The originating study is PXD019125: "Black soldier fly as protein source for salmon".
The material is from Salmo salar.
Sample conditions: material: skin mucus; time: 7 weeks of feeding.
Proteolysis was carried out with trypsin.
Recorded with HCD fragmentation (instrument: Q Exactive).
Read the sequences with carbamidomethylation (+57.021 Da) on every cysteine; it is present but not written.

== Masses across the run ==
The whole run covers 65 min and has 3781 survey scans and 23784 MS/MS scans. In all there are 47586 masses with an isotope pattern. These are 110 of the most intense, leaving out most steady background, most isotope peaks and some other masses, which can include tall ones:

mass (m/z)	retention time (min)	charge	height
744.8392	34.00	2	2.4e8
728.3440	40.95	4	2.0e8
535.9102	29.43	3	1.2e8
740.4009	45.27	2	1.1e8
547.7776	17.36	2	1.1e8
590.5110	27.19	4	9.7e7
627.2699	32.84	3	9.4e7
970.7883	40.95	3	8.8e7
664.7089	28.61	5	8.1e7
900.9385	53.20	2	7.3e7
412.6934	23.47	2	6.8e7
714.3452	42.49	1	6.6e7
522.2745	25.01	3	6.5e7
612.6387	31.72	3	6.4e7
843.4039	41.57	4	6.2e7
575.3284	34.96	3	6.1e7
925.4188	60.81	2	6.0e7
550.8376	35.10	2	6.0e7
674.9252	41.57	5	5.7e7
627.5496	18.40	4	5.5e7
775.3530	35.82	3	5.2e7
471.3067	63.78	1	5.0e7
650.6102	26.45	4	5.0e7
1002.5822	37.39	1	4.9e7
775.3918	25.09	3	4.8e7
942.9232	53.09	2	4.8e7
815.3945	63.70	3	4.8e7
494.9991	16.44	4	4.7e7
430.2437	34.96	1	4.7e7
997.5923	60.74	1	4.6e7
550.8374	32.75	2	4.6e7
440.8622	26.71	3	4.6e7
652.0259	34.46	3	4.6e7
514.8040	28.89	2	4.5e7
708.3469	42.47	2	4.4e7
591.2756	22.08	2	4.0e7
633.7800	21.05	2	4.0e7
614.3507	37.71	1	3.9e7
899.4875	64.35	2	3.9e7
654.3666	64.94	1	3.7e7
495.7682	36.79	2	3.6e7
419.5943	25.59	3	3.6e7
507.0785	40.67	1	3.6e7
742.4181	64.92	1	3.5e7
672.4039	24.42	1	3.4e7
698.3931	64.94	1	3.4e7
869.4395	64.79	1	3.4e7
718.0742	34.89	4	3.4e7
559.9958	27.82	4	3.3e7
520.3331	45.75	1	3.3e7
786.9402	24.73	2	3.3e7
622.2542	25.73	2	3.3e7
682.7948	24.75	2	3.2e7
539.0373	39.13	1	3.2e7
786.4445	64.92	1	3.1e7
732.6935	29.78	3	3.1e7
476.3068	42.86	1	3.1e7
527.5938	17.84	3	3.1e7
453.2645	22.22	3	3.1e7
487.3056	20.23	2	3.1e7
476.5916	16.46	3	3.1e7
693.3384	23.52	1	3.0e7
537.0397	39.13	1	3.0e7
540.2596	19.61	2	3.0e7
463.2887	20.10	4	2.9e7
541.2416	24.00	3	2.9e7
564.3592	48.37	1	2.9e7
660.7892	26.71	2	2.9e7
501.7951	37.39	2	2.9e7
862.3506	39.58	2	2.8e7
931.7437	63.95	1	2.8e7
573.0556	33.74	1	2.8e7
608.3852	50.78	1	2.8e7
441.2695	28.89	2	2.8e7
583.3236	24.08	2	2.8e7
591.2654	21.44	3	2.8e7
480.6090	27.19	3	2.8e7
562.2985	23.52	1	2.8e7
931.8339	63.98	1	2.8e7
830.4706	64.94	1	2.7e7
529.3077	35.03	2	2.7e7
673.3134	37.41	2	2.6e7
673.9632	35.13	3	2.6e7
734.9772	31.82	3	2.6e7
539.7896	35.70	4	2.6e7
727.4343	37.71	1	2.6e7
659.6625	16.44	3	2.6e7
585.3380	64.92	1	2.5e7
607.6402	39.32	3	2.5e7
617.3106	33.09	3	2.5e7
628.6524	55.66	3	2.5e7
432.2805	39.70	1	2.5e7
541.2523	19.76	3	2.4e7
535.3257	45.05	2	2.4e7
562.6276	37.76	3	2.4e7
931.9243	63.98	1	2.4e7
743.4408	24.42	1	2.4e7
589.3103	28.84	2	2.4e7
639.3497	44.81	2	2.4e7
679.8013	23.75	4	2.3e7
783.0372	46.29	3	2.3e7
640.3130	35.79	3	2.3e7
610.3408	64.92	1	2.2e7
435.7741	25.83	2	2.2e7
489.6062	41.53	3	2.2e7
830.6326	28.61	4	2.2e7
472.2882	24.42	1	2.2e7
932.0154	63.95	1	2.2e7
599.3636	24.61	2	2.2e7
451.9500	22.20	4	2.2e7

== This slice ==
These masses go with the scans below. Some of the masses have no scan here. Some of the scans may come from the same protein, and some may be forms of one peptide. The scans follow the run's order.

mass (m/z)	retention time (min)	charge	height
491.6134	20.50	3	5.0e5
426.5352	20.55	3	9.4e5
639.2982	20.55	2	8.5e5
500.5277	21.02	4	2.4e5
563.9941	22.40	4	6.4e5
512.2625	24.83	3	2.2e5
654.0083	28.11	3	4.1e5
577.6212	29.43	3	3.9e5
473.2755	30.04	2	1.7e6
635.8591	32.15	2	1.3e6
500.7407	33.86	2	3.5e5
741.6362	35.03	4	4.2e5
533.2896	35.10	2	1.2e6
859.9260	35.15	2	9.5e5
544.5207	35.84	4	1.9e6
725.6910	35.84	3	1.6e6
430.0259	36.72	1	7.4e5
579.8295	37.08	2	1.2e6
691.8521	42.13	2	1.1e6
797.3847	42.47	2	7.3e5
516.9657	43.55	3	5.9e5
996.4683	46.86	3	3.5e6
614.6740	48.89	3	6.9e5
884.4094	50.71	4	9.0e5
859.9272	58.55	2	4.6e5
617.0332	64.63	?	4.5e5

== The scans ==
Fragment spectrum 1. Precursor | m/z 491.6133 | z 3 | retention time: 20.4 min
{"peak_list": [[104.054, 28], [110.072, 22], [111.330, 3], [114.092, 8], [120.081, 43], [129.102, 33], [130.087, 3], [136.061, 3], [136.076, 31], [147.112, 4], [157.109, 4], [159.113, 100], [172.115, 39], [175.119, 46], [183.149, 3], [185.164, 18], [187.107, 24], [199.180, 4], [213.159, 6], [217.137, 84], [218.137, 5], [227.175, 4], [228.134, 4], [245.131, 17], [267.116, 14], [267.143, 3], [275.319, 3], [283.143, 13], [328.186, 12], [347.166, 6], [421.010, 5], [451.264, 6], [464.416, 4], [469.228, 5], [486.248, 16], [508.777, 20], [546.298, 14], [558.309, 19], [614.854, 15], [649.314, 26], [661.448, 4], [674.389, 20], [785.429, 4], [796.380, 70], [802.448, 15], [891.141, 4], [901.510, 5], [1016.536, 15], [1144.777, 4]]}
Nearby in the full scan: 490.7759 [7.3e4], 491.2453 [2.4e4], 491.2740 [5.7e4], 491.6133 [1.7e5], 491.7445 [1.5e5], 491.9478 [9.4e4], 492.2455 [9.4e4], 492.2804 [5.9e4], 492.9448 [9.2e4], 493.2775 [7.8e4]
Suggested sequence: MIIVDVQKAKGDR
Confidence in the match: 0.99
Peak annotations:
imm. M	104.054
y1-H2O	157.109
y1	175.119
a2	217.137
b2	245.131
internal-IVD	328.186
y3	347.166
y8++	451.264
y9++	508.777
y5	546.298
y10++	558.309
y11++	614.854
y6	674.389
y7-NH3	785.429
y7	802.448
y8	901.510
y9	1016.536

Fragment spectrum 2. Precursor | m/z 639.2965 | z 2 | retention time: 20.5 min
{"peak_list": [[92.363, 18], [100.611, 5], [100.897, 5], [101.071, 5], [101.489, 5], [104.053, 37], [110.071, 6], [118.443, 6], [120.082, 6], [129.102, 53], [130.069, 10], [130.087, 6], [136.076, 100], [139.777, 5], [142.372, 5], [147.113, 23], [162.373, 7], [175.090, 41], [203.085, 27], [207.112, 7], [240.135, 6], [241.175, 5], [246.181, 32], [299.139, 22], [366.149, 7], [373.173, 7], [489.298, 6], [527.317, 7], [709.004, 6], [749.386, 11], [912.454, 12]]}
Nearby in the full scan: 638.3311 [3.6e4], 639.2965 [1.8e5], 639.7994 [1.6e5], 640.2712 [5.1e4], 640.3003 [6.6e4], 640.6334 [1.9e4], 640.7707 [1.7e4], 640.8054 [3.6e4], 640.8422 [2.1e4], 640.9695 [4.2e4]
Suggested sequence: MAYYMEKDVK
Confidence in the match: 0.99
Peak annotations:
imm. M	104.053
y1-H2O	129.102
y1-NH3	130.087
imm. Y	136.076
y1	147.113
a2	175.090
b2	203.085
y2	246.181
b3	366.149
internal-EKD	373.173
y4	489.298
y6	749.386
y7	912.454

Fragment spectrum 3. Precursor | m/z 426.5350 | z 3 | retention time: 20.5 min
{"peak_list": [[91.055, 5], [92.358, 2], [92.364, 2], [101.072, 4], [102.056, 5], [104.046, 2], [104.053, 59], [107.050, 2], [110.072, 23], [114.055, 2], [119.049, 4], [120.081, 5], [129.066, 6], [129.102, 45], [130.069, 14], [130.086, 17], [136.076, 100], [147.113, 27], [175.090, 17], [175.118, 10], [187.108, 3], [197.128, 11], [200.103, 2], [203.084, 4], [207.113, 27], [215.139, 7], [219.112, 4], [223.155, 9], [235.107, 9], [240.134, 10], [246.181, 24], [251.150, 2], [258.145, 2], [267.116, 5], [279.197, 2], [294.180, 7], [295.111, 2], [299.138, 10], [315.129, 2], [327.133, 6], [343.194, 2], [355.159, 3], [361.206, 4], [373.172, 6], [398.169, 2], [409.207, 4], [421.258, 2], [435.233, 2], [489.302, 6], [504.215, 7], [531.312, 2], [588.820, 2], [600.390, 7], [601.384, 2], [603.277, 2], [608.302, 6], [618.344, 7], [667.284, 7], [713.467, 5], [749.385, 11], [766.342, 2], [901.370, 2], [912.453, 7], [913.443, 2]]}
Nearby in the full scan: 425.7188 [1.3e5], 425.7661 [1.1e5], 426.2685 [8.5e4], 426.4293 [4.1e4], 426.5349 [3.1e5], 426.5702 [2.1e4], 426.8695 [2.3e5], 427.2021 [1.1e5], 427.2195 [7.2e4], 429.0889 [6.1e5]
Same neutral mass as scan 2, in a different charge state and at about the same time. The peaks in common include that scan's b2, y1, y2, y4, y6 and y7.
Suggested sequence: MAYYMEKDVK
Confidence in the match: 0.99
Peak annotations:
imm. E	102.056
imm. M	104.053
y1-H2O	129.102
y1-NH3	130.086
imm. Y	136.076
y1	147.113
a2	175.090
b2	203.084
internal-AY-CO	207.113
internal-AY	235.107
internal-EK-H2O	240.134
y2	246.181
internal-EK	258.145
internal-YM-CO	267.116
internal-YM	295.111
internal-YY-CO	299.138
internal-YY	327.133
y3-H2O	343.194
internal-EKD-H2O	355.159
y3	361.206
internal-EKD	373.172
internal-AYY	398.169
y4	489.302
internal-MEKD	504.215
y5	618.344
y6	749.385
y7	912.453

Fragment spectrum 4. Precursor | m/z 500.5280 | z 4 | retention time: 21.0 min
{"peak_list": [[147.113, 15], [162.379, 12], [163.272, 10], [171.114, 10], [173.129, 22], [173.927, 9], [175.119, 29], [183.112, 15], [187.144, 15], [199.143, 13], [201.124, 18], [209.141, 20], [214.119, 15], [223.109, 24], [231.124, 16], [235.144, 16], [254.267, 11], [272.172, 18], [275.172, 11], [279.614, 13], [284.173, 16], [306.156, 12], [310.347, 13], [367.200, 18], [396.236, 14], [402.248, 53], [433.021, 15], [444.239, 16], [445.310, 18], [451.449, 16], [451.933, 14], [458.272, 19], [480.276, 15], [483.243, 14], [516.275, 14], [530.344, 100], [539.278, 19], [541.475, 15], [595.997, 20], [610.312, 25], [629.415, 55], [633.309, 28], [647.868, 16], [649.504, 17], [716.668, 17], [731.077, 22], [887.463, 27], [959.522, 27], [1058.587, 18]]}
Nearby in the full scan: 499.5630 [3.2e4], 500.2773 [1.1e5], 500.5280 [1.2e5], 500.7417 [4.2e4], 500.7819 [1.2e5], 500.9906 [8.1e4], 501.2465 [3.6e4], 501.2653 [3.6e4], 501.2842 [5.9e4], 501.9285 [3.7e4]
Suggested sequence: GGVASGFKHVVSNEVKVQR picked at isotope +1
Confidence in the match: 0.90
Peak annotations:
y1	175.119
b3	214.119
y3	402.248
y8++	480.276
y4	530.344
y5	629.415
y11++	647.868
y8	959.522
y9	1058.587

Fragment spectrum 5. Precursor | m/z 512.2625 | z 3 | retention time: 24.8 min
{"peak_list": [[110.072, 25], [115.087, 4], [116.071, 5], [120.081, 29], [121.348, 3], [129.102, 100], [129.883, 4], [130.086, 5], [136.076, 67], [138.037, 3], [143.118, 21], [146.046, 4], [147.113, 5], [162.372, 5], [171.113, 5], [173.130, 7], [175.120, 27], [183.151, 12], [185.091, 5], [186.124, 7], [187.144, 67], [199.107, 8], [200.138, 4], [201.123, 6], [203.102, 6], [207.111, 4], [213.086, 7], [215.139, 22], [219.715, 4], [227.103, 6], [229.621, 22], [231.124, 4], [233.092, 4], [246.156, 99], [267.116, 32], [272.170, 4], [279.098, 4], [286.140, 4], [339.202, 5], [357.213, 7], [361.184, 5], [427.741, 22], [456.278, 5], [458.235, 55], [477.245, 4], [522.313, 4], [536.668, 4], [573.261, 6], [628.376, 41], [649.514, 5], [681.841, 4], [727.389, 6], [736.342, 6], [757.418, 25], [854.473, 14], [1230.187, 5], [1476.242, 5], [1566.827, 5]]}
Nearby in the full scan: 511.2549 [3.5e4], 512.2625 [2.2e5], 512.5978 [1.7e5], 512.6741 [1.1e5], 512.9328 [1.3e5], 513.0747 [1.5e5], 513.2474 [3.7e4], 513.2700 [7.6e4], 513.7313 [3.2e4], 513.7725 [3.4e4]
Suggested sequence: TLVKEVEYDPDAR
Confidence in the match: 0.85
Peak annotations:
imm. Y	136.076
y1	175.120
internal-DP-CO	185.091
a2	187.144
internal-DP	213.086
b2	215.139
y4++	229.621
y2	246.156
internal-YD	279.098
internal-VKE-H2O	339.202
internal-VKE	357.213
y3	361.184
internal-VKEV	456.278
y4	458.235
y5	573.261

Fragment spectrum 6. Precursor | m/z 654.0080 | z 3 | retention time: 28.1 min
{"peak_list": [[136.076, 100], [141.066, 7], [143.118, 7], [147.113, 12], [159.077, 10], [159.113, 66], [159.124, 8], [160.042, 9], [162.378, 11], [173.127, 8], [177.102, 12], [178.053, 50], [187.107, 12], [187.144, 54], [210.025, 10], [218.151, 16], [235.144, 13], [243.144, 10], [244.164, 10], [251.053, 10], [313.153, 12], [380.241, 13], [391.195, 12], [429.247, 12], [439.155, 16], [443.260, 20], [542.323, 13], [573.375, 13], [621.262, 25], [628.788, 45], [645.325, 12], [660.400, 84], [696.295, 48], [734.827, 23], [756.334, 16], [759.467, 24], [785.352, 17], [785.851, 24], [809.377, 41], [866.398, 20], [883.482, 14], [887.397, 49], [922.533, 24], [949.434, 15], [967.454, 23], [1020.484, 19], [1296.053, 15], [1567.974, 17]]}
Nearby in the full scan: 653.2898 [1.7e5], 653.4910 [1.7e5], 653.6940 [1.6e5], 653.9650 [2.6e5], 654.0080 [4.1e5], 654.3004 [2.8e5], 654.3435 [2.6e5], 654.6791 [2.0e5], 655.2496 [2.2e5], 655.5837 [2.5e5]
Suggested sequence: DADHTVGLGTAYVSNKIAK
Confidence in the match: 0.99
Peak annotations:
imm. Y	136.076
y1	147.113
a2	159.077
internal-VS-CO	159.113
internal-VS	187.107
y2	218.151
internal-NK	243.144
y7++	380.241
internal-VSNK	429.247
b4	439.155
internal-SNKI	443.260
y5	573.375
b6-H2O	621.262
y6	660.400
b7	696.295
y7	759.467
b8	809.377
b9	866.398
y8	922.533
b10-H2O	949.434
b10	967.454
b11-H2O	1020.484

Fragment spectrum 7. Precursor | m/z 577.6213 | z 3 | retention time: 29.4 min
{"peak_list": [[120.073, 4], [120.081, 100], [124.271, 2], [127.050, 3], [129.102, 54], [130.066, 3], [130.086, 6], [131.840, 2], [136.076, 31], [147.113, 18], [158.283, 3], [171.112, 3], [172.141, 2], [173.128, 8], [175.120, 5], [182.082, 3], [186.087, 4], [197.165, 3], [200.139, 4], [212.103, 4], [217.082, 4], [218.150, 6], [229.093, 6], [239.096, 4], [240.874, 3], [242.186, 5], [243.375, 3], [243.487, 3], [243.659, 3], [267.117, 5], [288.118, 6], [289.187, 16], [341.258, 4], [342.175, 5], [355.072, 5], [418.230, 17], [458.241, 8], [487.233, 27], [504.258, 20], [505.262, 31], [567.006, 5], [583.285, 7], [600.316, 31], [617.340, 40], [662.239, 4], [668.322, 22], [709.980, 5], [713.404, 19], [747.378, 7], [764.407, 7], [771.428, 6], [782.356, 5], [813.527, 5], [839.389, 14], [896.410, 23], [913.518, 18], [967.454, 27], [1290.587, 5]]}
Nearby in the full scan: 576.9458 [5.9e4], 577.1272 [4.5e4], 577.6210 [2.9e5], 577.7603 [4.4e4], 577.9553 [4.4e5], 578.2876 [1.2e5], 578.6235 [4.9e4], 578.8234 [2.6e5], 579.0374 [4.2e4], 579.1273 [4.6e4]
Suggested sequence: KFNNLFAGGNYSEAAK
Confidence in the match: 0.99
Peak annotations:
imm. F	120.081
y1-H2O	129.102
y1-NH3	130.086
imm. Y	136.076
y1	147.113
internal-AGG	186.087
y2-H2O	200.139
internal-SE	217.082
y2	218.150
internal-NN	229.093
internal-SEA	288.118
y3	289.187
internal-NNL	342.175
y4	418.230
b4-NH3	487.233
b4	504.258
y5	505.262
b5-NH3	600.316
b5	617.340
y6	668.322
b6-NH3	747.378
b6	764.407
y8	839.389
y9	896.410
y10	967.454

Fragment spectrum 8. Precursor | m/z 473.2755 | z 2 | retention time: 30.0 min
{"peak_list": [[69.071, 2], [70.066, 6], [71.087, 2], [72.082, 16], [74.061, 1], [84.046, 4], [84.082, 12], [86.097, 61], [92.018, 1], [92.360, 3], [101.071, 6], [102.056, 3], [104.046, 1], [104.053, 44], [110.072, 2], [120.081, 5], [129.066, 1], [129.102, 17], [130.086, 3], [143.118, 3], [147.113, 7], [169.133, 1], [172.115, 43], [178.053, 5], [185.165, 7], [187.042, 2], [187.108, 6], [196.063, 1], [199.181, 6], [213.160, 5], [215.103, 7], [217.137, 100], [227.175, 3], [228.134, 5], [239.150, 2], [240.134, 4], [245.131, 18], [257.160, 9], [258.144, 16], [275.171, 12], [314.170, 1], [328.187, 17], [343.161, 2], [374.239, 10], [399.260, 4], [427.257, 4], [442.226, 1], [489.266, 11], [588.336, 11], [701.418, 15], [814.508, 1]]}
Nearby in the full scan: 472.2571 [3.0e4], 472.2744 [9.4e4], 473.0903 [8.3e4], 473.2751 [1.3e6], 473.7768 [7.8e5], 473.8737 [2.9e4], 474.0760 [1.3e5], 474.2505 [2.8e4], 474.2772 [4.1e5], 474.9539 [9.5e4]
Compared with scan 1, this peptide measures about 527.28 Da lighter. The peaks in common include scan 1's b2. Moved by the same mass: scan 1's y6 to 147.113 (y1 here), y7 to 275.171 (y2 here), y9 to 489.266 (y4 here).
Suggested sequence: MIIVDVQK
Confidence in the match: 0.99
Peak annotations:
imm. V	72.082
imm. Q-NH3	84.046
imm. K-NH3	84.082
imm. L/I	86.097
imm. Q	101.071
imm. M	104.053
y1-H2O	129.102
y1-NH3	130.086
y1	147.113
internal-IV-CO	185.165
internal-VD-CO	187.108
internal-II-CO	199.181
internal-IV	213.160
internal-VD	215.103
a2	217.137
internal-II	227.175
internal-VQ	228.134
b2	245.131
y2-H2O	257.160
y2-NH3	258.144
y2	275.171
internal-VDV	314.170
internal-IVD	328.187
internal-DVQ	343.161
y3	374.239
internal-IVDV	427.257
internal-VDVQ	442.226
y4	489.266
y5	588.336
y6	701.418
y7	814.508

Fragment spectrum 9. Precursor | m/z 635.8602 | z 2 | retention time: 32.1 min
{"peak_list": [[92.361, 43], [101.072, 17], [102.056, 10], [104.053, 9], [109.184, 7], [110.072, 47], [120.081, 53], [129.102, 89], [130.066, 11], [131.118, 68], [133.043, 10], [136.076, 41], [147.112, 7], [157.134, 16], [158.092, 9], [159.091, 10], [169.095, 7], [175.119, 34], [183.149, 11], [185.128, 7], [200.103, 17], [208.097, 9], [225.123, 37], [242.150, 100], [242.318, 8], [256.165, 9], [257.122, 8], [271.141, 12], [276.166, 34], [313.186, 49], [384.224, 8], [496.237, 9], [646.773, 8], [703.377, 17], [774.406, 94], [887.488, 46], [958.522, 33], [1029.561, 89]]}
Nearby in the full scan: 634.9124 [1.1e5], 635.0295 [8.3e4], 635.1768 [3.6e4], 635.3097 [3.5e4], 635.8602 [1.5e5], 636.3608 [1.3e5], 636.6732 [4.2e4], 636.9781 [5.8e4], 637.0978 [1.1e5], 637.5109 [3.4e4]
Suggested sequence: LQAAIANAIETR
Confidence in the match: 0.99
Peak annotations:
imm. Q	101.072
imm. E	102.056
internal-AI-CO	157.134
y1-NH3	158.092
y1	175.119
internal-AI	185.128
internal-QA	200.103
b2-NH3	225.123
b2	242.150
internal-AAI	256.165
internal-ANA	257.122
internal-QAA	271.141
y2	276.166
b3	313.186
b4	384.224
y6	703.377
y7	774.406
y8	887.488
y9	958.522
y10	1029.561

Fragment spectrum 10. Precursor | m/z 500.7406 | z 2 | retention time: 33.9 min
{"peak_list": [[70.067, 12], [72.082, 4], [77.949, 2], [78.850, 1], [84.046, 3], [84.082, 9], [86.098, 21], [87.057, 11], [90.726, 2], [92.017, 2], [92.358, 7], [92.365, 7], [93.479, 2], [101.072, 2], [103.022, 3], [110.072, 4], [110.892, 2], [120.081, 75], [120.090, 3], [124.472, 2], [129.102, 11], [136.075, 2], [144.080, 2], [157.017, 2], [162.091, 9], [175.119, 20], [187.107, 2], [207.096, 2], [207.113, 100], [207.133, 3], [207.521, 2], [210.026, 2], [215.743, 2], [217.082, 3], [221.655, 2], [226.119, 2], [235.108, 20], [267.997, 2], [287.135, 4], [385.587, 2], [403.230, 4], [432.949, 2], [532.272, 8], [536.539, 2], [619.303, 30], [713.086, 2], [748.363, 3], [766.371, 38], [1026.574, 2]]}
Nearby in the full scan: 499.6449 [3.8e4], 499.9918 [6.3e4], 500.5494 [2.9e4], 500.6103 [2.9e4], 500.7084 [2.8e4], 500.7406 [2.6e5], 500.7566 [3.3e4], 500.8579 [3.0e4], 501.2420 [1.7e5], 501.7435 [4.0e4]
Suggested sequence: SFFSEVER
Confidence in the match: 0.99
Peak annotations:
imm. V	72.082
imm. E-H2O	84.046
imm. F	120.081
y1	175.119
a2	207.113
internal-SE	217.082
b2	235.108
y2-NH3	287.135
y3	403.230
y4	532.272
y5	619.303
y6-H2O	748.363
y6	766.371

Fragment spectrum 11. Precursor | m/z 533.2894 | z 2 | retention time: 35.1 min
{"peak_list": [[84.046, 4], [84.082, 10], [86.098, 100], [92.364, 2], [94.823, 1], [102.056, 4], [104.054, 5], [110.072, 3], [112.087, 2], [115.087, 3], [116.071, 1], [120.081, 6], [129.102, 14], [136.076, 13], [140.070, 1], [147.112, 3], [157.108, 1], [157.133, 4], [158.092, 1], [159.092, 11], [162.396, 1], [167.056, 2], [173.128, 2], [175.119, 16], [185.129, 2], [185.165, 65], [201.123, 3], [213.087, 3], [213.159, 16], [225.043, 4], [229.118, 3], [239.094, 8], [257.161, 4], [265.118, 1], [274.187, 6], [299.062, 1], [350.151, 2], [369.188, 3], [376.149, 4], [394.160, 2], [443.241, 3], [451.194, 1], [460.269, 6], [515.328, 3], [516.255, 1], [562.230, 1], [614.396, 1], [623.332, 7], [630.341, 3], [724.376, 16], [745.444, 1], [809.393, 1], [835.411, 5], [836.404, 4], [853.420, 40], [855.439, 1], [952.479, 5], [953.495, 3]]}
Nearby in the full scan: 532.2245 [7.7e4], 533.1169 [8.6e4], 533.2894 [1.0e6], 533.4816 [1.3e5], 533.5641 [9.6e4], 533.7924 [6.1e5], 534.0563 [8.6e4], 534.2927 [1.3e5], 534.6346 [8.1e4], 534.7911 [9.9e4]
Suggested sequence: LVETYWVR
Confidence in the match: 0.99
Peak annotations:
imm. E-H2O	84.046
imm. L/I	86.098
imm. E	102.056
imm. R-NH3	112.087
imm. Y	136.076
y1-H2O	157.108
y1-NH3	158.092
imm. W	159.092
y1	175.119
a2	185.165
internal-VE-CO	201.123
b2	213.159
internal-VE	229.118
y2-NH3	257.161
internal-TY	265.118
y2	274.187
internal-YW	350.151
internal-ETY-H2O	376.149
internal-ETY	394.160
y3-NH3	443.241
internal-TYW	451.194
y3	460.269
y4	623.332
y5	724.376
y6-H2O	835.411
y6	853.420
y7	952.479

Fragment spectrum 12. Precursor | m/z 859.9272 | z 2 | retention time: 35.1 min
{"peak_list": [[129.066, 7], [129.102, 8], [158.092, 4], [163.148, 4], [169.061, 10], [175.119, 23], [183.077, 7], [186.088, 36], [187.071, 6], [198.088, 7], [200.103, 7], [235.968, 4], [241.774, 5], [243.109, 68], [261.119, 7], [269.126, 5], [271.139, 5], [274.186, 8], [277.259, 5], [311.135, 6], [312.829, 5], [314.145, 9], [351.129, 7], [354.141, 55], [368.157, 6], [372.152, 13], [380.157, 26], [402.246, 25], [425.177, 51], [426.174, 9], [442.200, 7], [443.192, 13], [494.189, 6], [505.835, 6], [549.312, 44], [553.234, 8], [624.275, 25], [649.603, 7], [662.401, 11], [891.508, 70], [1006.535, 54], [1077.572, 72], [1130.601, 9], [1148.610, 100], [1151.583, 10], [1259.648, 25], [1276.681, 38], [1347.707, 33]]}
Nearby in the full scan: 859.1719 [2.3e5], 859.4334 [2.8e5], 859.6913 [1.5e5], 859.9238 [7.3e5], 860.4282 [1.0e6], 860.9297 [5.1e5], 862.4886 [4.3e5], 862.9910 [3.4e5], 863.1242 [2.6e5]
Suggested sequence: EGGQAQAADTQLFQVR
Confidence in the match: 0.99
Peak annotations:
y1-NH3	158.092
b2-H2O	169.061
y1	175.119
internal-GQ	186.088
b2	187.071
internal-QA	200.103
internal-GGQ	243.109
internal-AQA	271.139
y2	274.186
internal-GGQA	314.145
b4-H2O	354.141
b4	372.152
y3	402.246
b5-H2O	425.177
b5	443.192
y4	549.312
b6-H2O	553.234
b7-H2O	624.275
y5	662.401
y7	891.508
y8	1006.535
y9	1077.572
y10-H2O	1130.601
y10	1148.610
y11-NH3	1259.648
y11	1276.681
y12	1347.707

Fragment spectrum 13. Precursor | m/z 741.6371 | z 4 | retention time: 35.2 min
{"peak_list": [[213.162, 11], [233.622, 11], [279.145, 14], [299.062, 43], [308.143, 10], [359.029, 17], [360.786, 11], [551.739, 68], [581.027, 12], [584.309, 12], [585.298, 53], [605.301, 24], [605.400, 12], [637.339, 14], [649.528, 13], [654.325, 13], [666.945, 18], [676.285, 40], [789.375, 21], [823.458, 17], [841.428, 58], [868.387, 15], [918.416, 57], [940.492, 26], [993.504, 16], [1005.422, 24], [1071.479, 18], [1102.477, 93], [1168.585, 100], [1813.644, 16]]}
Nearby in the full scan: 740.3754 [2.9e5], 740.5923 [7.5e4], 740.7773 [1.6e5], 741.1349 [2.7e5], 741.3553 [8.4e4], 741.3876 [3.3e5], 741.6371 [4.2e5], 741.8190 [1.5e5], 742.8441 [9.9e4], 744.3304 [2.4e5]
Suggested sequence: VIQGKEPAHLMSLFGGQPMVVHQGGTSR picked at isotope +2
Confidence in the match: 0.60
Peak annotations:
b2	213.162
y6	605.301
b12-H2O++	637.339
b8	823.458
y8	841.428
y9	940.492
y11	1168.585

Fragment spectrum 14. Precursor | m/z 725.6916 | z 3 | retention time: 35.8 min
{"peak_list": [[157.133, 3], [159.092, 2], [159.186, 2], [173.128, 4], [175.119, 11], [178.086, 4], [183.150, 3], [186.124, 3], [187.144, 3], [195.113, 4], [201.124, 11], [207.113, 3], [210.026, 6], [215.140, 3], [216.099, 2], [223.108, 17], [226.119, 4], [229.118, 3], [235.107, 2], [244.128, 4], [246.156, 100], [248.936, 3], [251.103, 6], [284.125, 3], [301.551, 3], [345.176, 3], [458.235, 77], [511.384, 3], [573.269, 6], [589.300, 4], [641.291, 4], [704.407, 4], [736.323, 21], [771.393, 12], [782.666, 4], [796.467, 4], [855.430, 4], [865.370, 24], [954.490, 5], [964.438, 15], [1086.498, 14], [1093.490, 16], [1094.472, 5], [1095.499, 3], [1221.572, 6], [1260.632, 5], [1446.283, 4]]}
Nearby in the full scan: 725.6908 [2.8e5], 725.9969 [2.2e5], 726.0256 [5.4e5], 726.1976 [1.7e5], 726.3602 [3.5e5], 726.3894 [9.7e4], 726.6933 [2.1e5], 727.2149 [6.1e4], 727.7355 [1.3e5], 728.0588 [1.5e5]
Against scan 5, this peptide measures about 640.29 Da heavier. The peaks in common include scan 5's y1, y2, y4 and y5. Shifted by that mass: scan 5's b2 to 855.430 (b7 here).
Suggested sequence: YSFDKTLVKEVEYDPDAR
Confidence in the match: 0.99
Peak annotations:
y1	175.119
internal-TL-CO	187.144
internal-EV-CO	201.124
internal-SF-CO	207.113
internal-TL	215.140
a2	223.108
internal-EV	229.118
internal-SF	235.107
internal-DK	244.128
y2	246.156
b2	251.103
internal-PDA	284.125
internal-DKT	345.176
y4	458.235
y5	573.269
b5	641.291
y6	736.323
b7	855.430
y7	865.370
b8	954.490
y8	964.438
y9	1093.490
y10	1221.572

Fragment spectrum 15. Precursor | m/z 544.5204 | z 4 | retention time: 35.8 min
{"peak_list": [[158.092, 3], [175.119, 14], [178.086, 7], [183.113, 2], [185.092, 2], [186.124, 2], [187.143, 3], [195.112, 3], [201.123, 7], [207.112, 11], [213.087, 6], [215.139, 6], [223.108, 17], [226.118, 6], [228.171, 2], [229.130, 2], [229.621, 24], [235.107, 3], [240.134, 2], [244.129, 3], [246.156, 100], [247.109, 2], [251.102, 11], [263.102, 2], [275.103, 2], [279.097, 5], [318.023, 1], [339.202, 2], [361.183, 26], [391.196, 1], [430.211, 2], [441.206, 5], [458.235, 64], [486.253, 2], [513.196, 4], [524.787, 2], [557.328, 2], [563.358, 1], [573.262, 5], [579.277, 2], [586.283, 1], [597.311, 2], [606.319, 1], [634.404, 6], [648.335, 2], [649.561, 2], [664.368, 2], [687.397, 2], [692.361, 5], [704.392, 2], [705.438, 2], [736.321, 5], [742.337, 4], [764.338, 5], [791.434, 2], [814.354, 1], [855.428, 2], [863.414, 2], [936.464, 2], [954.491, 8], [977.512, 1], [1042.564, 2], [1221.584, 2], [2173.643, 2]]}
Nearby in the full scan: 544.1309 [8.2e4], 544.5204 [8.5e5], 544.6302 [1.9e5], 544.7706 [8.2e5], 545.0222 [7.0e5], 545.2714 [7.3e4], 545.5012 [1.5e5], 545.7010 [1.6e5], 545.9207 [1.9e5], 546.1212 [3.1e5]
The same neutral mass as scan 14, at another charge and at about the same time. Shared peaks include that scan's b2, b7, b8, y1, y2, y4, y5 and y6.
Suggested sequence: YSFDKTLVKEVEYDPDAR
Confidence in the match: 0.99
Peak annotations:
y1-NH3	158.092
y1	175.119
internal-DP-CO	185.092
internal-TL-CO	187.143
internal-SF-CO	207.112
internal-DP	213.087
internal-TL	215.139
a2	223.108
internal-VK	228.171
y2-NH3	229.130
y4++	229.621
internal-SF	235.107
internal-DK	244.129
y2	246.156
b2	251.102
internal-FD	263.102
internal-YD	279.097
y3	361.183
internal-FDK	391.196
y4-NH3	441.206
y4	458.235
internal-KEVE	486.253
b4	513.196
y5	573.262
b10-H2O++	597.311
b10++	606.319
y6	736.321
b6	742.337
b7	855.428
b8	954.491

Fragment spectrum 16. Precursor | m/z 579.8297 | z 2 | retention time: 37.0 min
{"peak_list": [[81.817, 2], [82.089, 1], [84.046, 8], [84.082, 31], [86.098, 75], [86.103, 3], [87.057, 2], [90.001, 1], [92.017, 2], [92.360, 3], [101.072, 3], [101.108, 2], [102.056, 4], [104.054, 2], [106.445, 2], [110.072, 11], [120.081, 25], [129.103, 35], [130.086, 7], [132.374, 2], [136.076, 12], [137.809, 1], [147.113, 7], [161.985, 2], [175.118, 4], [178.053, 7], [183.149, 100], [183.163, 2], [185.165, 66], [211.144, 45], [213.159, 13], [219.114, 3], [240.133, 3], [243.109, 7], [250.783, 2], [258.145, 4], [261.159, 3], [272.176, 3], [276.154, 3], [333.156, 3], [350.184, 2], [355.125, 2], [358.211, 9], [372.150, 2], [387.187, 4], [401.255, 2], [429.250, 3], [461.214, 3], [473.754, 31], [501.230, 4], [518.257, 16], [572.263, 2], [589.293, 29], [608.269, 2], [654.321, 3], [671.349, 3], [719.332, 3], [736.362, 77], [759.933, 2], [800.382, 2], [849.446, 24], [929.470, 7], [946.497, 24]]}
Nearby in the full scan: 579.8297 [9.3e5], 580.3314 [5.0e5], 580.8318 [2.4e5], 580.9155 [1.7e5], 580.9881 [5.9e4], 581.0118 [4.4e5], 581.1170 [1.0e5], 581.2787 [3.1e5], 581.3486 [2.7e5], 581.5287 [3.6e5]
Suggested sequence: VLPLFANQEK
Confidence in the match: 0.99
Peak annotations:
imm. E-H2O	84.046
imm. K-NH3	84.082
imm. L/I	86.098
imm. N	87.057
imm. Q	101.072
imm. K	101.108
imm. E	102.056
imm. F	120.081
y1-H2O	129.103
y1-NH3	130.086
y1	147.113
internal-LP-CO	183.149
a2	185.165
internal-LP	211.144
b2	213.159
internal-FA	219.114
internal-NQ	243.109
y2-H2O	258.145
internal-LF	261.159
y2	276.154
internal-FAN	333.156
internal-PLF	358.211
internal-NQE	372.150
y3-NH3	387.187
internal-PLFA	429.250
internal-FANQ	461.214
y8++	473.754
y4-NH3	501.230
y4	518.257
y5-NH3	572.263
y5	589.293
internal-PLFANQ	671.349
y6-NH3	719.332
y6	736.362
y7	849.446
y8-NH3	929.470
y8	946.497

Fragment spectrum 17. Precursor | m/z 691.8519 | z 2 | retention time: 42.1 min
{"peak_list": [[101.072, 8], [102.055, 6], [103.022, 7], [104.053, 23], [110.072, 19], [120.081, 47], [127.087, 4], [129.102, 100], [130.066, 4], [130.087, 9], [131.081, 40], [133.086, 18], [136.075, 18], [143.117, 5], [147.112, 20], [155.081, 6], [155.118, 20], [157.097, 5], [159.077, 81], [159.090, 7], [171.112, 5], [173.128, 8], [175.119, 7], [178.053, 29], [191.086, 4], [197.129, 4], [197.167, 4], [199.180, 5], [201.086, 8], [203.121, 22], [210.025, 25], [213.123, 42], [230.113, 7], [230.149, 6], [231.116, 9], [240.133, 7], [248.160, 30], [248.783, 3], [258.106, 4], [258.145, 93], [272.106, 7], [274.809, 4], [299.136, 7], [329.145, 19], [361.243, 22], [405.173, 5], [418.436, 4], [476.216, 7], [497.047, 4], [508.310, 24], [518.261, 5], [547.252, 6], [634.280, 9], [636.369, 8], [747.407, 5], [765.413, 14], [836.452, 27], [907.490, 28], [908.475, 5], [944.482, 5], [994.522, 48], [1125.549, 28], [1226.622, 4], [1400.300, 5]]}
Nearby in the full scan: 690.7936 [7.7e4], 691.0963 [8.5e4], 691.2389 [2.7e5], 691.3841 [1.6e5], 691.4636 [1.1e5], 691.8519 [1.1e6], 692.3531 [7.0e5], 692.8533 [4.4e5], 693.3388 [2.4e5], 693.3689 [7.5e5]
Suggested sequence: SAVMSAAEQFITK
Confidence in the match: 0.99
Peak annotations:
imm. Q	101.072
imm. E	102.055
imm. M	104.053
imm. F	120.081
y1-H2O	129.102
y1-NH3	130.087
a2	131.081
internal-AV-CO	143.117
y1	147.112
b2	159.077
internal-AV	171.112
internal-AE	201.086
internal-VM-CO	203.121
internal-SAA	230.113
a3	230.149
internal-VM	231.116
b3-H2O	240.133
y2	248.160
internal-EQ	258.106
b3	258.145
internal-AEQ	329.145
y3	361.243
internal-EQF	405.173
b5	476.216
y4	508.310
internal-EQFI	518.261
b6	547.252
y5	636.369
y6-H2O	747.407
y6	765.413
y7	836.452
y8	907.490
y9	994.522
y10	1125.549

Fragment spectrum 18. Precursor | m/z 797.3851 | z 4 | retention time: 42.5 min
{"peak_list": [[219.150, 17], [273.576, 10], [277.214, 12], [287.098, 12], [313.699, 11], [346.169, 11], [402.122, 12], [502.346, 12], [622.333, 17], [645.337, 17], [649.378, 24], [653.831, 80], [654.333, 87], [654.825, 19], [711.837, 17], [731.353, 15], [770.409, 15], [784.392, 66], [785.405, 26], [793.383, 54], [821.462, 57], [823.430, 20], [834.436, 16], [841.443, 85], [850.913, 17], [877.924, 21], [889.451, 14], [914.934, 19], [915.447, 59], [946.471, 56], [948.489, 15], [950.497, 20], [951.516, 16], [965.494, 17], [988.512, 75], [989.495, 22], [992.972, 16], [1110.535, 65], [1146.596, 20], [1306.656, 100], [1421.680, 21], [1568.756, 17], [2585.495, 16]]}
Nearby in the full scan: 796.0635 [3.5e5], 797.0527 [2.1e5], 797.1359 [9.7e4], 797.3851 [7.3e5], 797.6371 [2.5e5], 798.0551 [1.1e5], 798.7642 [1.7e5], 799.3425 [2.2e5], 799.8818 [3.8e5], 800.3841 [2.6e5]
Suggested sequence: TGGKPVETAFVDNDGIYDPVCEATGAFRAK picked at isotope +1
Confidence in the match: 0.80
Alternative assignments: TGGKPVETAFVDN[+0.9840]DGIYDPVCEATGAFRAK (confidence 0.05)
Either deamidation, or the instrument picked a heavier isotope.
Peak annotations for the first candidate:
internal-NDG	287.098
y6	649.378
y12++	653.831
y12++ isotope	654.333
b8	770.409
y8	821.462
b9-H2O	823.430
b9	841.443
y16++	877.924
y9	950.497
b10	988.512
y10	1110.535
y12	1306.656
y13	1421.680

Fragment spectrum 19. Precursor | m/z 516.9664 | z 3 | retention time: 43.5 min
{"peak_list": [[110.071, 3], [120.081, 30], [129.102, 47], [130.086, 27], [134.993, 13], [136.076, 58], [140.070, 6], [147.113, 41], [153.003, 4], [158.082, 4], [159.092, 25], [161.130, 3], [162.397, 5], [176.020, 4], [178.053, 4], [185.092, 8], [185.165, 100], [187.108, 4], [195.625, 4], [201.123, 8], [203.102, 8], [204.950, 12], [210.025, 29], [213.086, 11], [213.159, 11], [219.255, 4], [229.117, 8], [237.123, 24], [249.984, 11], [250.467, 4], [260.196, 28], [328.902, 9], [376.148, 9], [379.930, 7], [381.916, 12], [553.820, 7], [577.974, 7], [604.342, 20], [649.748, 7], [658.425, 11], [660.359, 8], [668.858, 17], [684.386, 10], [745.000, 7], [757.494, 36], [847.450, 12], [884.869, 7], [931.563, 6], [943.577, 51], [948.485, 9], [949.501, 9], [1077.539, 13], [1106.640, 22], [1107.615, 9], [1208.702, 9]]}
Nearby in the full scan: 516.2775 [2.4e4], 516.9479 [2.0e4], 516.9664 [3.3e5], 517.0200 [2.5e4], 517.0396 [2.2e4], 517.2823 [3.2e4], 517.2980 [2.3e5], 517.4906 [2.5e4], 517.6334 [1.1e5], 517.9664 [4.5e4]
Compared with scan 11, this peptide measures about 483.31 Da heavier. The peaks in common include scan 11's b2. Shifted by that mass: scan 11's y1 to 658.425 (y5 here), y2 to 757.494 (y6 here), y3 to 943.577 (y7 here), y4 to 1106.640 (y8 here).
Suggested sequence: LVETYWVRLELK
Confidence in the match: 0.99
Peak annotations:
y1-H2O	129.102
y1-NH3	130.086
imm. Y	136.076
y1	147.113
imm. W	159.092
a2	185.165
internal-VE-CO	201.123
b2	213.159
internal-VE	229.117
y2	260.196
y8++	553.820
y9++	604.342
y5	658.425
y10-NH3++	660.359
y10++	668.858
y6	757.494
y7	943.577
y8	1106.640

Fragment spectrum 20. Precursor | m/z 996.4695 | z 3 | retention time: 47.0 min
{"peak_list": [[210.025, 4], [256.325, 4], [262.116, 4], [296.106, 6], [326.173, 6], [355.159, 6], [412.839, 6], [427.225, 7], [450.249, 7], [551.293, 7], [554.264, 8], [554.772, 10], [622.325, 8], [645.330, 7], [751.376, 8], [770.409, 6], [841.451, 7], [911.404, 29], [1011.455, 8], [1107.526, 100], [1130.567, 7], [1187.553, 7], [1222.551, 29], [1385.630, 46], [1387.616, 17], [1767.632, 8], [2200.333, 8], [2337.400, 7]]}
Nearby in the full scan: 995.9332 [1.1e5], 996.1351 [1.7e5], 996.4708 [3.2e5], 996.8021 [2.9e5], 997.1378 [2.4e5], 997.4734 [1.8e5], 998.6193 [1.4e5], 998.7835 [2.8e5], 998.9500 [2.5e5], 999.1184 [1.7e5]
Suggested sequence: TGGKPVETAFVDNDGIYDPVCEATGAFR picked at isotope +1
Confidence in the match: 0.90
Peak annotations:
b7-H2O++	326.173
y4	450.249
y5	551.293
y10++	554.264
y6	622.325
y7	751.376
b8	770.409
b9	841.451
y8	911.404
y10	1107.526
y11	1222.551
y12	1385.630

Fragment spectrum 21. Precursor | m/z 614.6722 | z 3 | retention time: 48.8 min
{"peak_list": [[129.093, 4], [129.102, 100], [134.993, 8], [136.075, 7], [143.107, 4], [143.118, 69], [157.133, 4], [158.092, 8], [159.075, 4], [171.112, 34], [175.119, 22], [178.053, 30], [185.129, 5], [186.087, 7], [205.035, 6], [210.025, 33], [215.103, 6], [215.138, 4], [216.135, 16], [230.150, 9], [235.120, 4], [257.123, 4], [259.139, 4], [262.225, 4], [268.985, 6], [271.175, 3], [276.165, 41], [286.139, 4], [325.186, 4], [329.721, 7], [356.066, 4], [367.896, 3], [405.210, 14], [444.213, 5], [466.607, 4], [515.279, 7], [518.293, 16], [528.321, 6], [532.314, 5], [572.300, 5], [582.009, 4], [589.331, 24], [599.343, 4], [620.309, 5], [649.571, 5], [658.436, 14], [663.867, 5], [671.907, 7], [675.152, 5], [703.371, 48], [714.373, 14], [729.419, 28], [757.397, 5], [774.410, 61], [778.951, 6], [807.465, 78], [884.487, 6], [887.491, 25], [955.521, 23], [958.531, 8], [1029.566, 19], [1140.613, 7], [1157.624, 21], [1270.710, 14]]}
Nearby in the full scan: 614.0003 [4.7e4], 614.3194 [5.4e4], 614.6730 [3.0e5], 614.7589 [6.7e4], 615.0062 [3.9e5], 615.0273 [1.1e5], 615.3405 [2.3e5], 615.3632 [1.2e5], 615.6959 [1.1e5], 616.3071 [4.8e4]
Compared with scan 9, this peptide measures about 571.29 Da heavier. Recurring here: scan 9's y1, y2, y6, y7, y8, y9 and y10. Shifted by that mass: that scan's b3 to 884.487 (b9 here), b4 to 955.521 (b10 here).
Suggested sequence: AVDASKLQAAIANAIETR
Confidence in the match: 0.99
Peak annotations:
a2	143.118
internal-AI-CO	157.133
y1-NH3	158.092
internal-AS	159.075
b2	171.112
y1	175.119
internal-AI	185.129
internal-AN	186.087
internal-VD	215.103
internal-SK	216.135
internal-ANA	257.123
y2-NH3	259.139
y2	276.165
b3	286.139
y3	405.210
b5	444.213
y4	518.293
b6	572.300
y5	589.331
y6	703.371
y7	774.410
b9	884.487
y8	887.491
b10	955.521
y9	958.531
y10	1029.566
y11-NH3	1140.613
y11	1157.624
y12	1270.710

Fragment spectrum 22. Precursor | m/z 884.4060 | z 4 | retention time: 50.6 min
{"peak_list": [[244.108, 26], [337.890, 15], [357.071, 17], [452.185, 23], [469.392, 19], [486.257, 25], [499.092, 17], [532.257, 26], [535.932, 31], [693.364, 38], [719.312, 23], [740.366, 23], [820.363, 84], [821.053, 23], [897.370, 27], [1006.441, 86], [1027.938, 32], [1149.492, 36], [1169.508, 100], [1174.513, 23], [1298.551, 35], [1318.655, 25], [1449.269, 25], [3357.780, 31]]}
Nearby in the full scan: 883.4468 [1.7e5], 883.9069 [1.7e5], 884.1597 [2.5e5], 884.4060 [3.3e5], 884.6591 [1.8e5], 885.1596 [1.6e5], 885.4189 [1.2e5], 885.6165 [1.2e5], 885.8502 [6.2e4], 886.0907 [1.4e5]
Suggested sequence: LKQGHEPPTFTGWFLGWDHEYWSSNPMER picked at isotope +2
Confidence in the match: 0.90
Peak annotations:
internal-GW	244.108
b9-NH3++	486.257
y4	532.257
b6	693.364
b13++	740.366
y7	820.363
y14++	897.370
y8	1006.441
y9	1169.508
y10	1298.551

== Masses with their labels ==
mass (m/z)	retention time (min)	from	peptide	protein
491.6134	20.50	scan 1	MIIVDVQKAKGDR	TACD2
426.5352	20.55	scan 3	MAYYMEKDVK	TACD2
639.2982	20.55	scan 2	MAYYMEKDVK	TACD2
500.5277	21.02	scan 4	GGVASGFKHVVSNEVKVQR picked at isotope +1	Gelsolin (A0A1S3SGX2)
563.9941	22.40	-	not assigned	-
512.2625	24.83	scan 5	TLVKEVEYDPDAR	TACD2
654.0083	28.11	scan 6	DADHTVGLGTAYVSNKIAK	Gelsolin (A0A1S3SGX2)
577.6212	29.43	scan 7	KFNNLFAGGNYSEAAK	Clathrin heavy chain (A0A1S3RKI5)
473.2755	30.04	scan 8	MIIVDVQK	TACD2
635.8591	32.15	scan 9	LQAAIANAIETR	TACD2
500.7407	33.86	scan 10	SFFSEVER	Proliferation-associated protein 2G4 (A0A1S3MHI3)
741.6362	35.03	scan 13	VIQGKEPAHLMSLFGGQPMVVHQGGTSR picked at isotope +2 (uncertain)	Gelsolin (A0A1S3SGX2), if the peptide is right
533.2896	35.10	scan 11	LVETYWVR	TACD2
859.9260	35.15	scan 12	EGGQAQAADTQLFQVR	Gelsolin (A0A1S3SGX2)
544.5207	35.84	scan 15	YSFDKTLVKEVEYDPDAR	TACD2
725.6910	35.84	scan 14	YSFDKTLVKEVEYDPDAR	TACD2
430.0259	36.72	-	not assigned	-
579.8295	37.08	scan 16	VLPLFANQEK	TACD2
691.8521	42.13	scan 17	SAVMSAAEQFITK	Gelsolin (A0A1S3SGX2)
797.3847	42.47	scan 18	TGGKPVETAFVDNDGIYDPVCEATGAFRAK picked at isotope +1 (uncertain)	TACD2
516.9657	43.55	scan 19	LVETYWVRLELK	TACD2
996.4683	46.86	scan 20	TGGKPVETAFVDNDGIYDPVCEATGAFR picked at isotope +1	TACD2
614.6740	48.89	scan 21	AVDASKLQAAIANAIETR	TACD2
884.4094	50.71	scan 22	LKQGHEPPTFTGWFLGWDHEYWSSNPMER picked at isotope +2	Gelsolin (A0A1S3SGX2)
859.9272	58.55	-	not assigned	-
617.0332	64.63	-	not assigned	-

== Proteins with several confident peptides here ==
- Scans 1, 2, 3, 5, 8, 9, 11, 14, 15, 16, 18, 19, 20 and 21: 12 peptides of Tumor-associated calcium signal transducer 2 (TACD2, B5XFC3). These scans cover residues 76-105, 136-147, 154-202 and 209-228 of its 303 residues.
- Scans 4, 6, 12, 17 and 22: 5 peptides of Gelsolin (LOC106609359, A0A1S3SGX2). These scans cover residues 118-136, 304-316, 346-364, 502-517 and 694-722 of its 729 residues. Scan 13 may belong here too.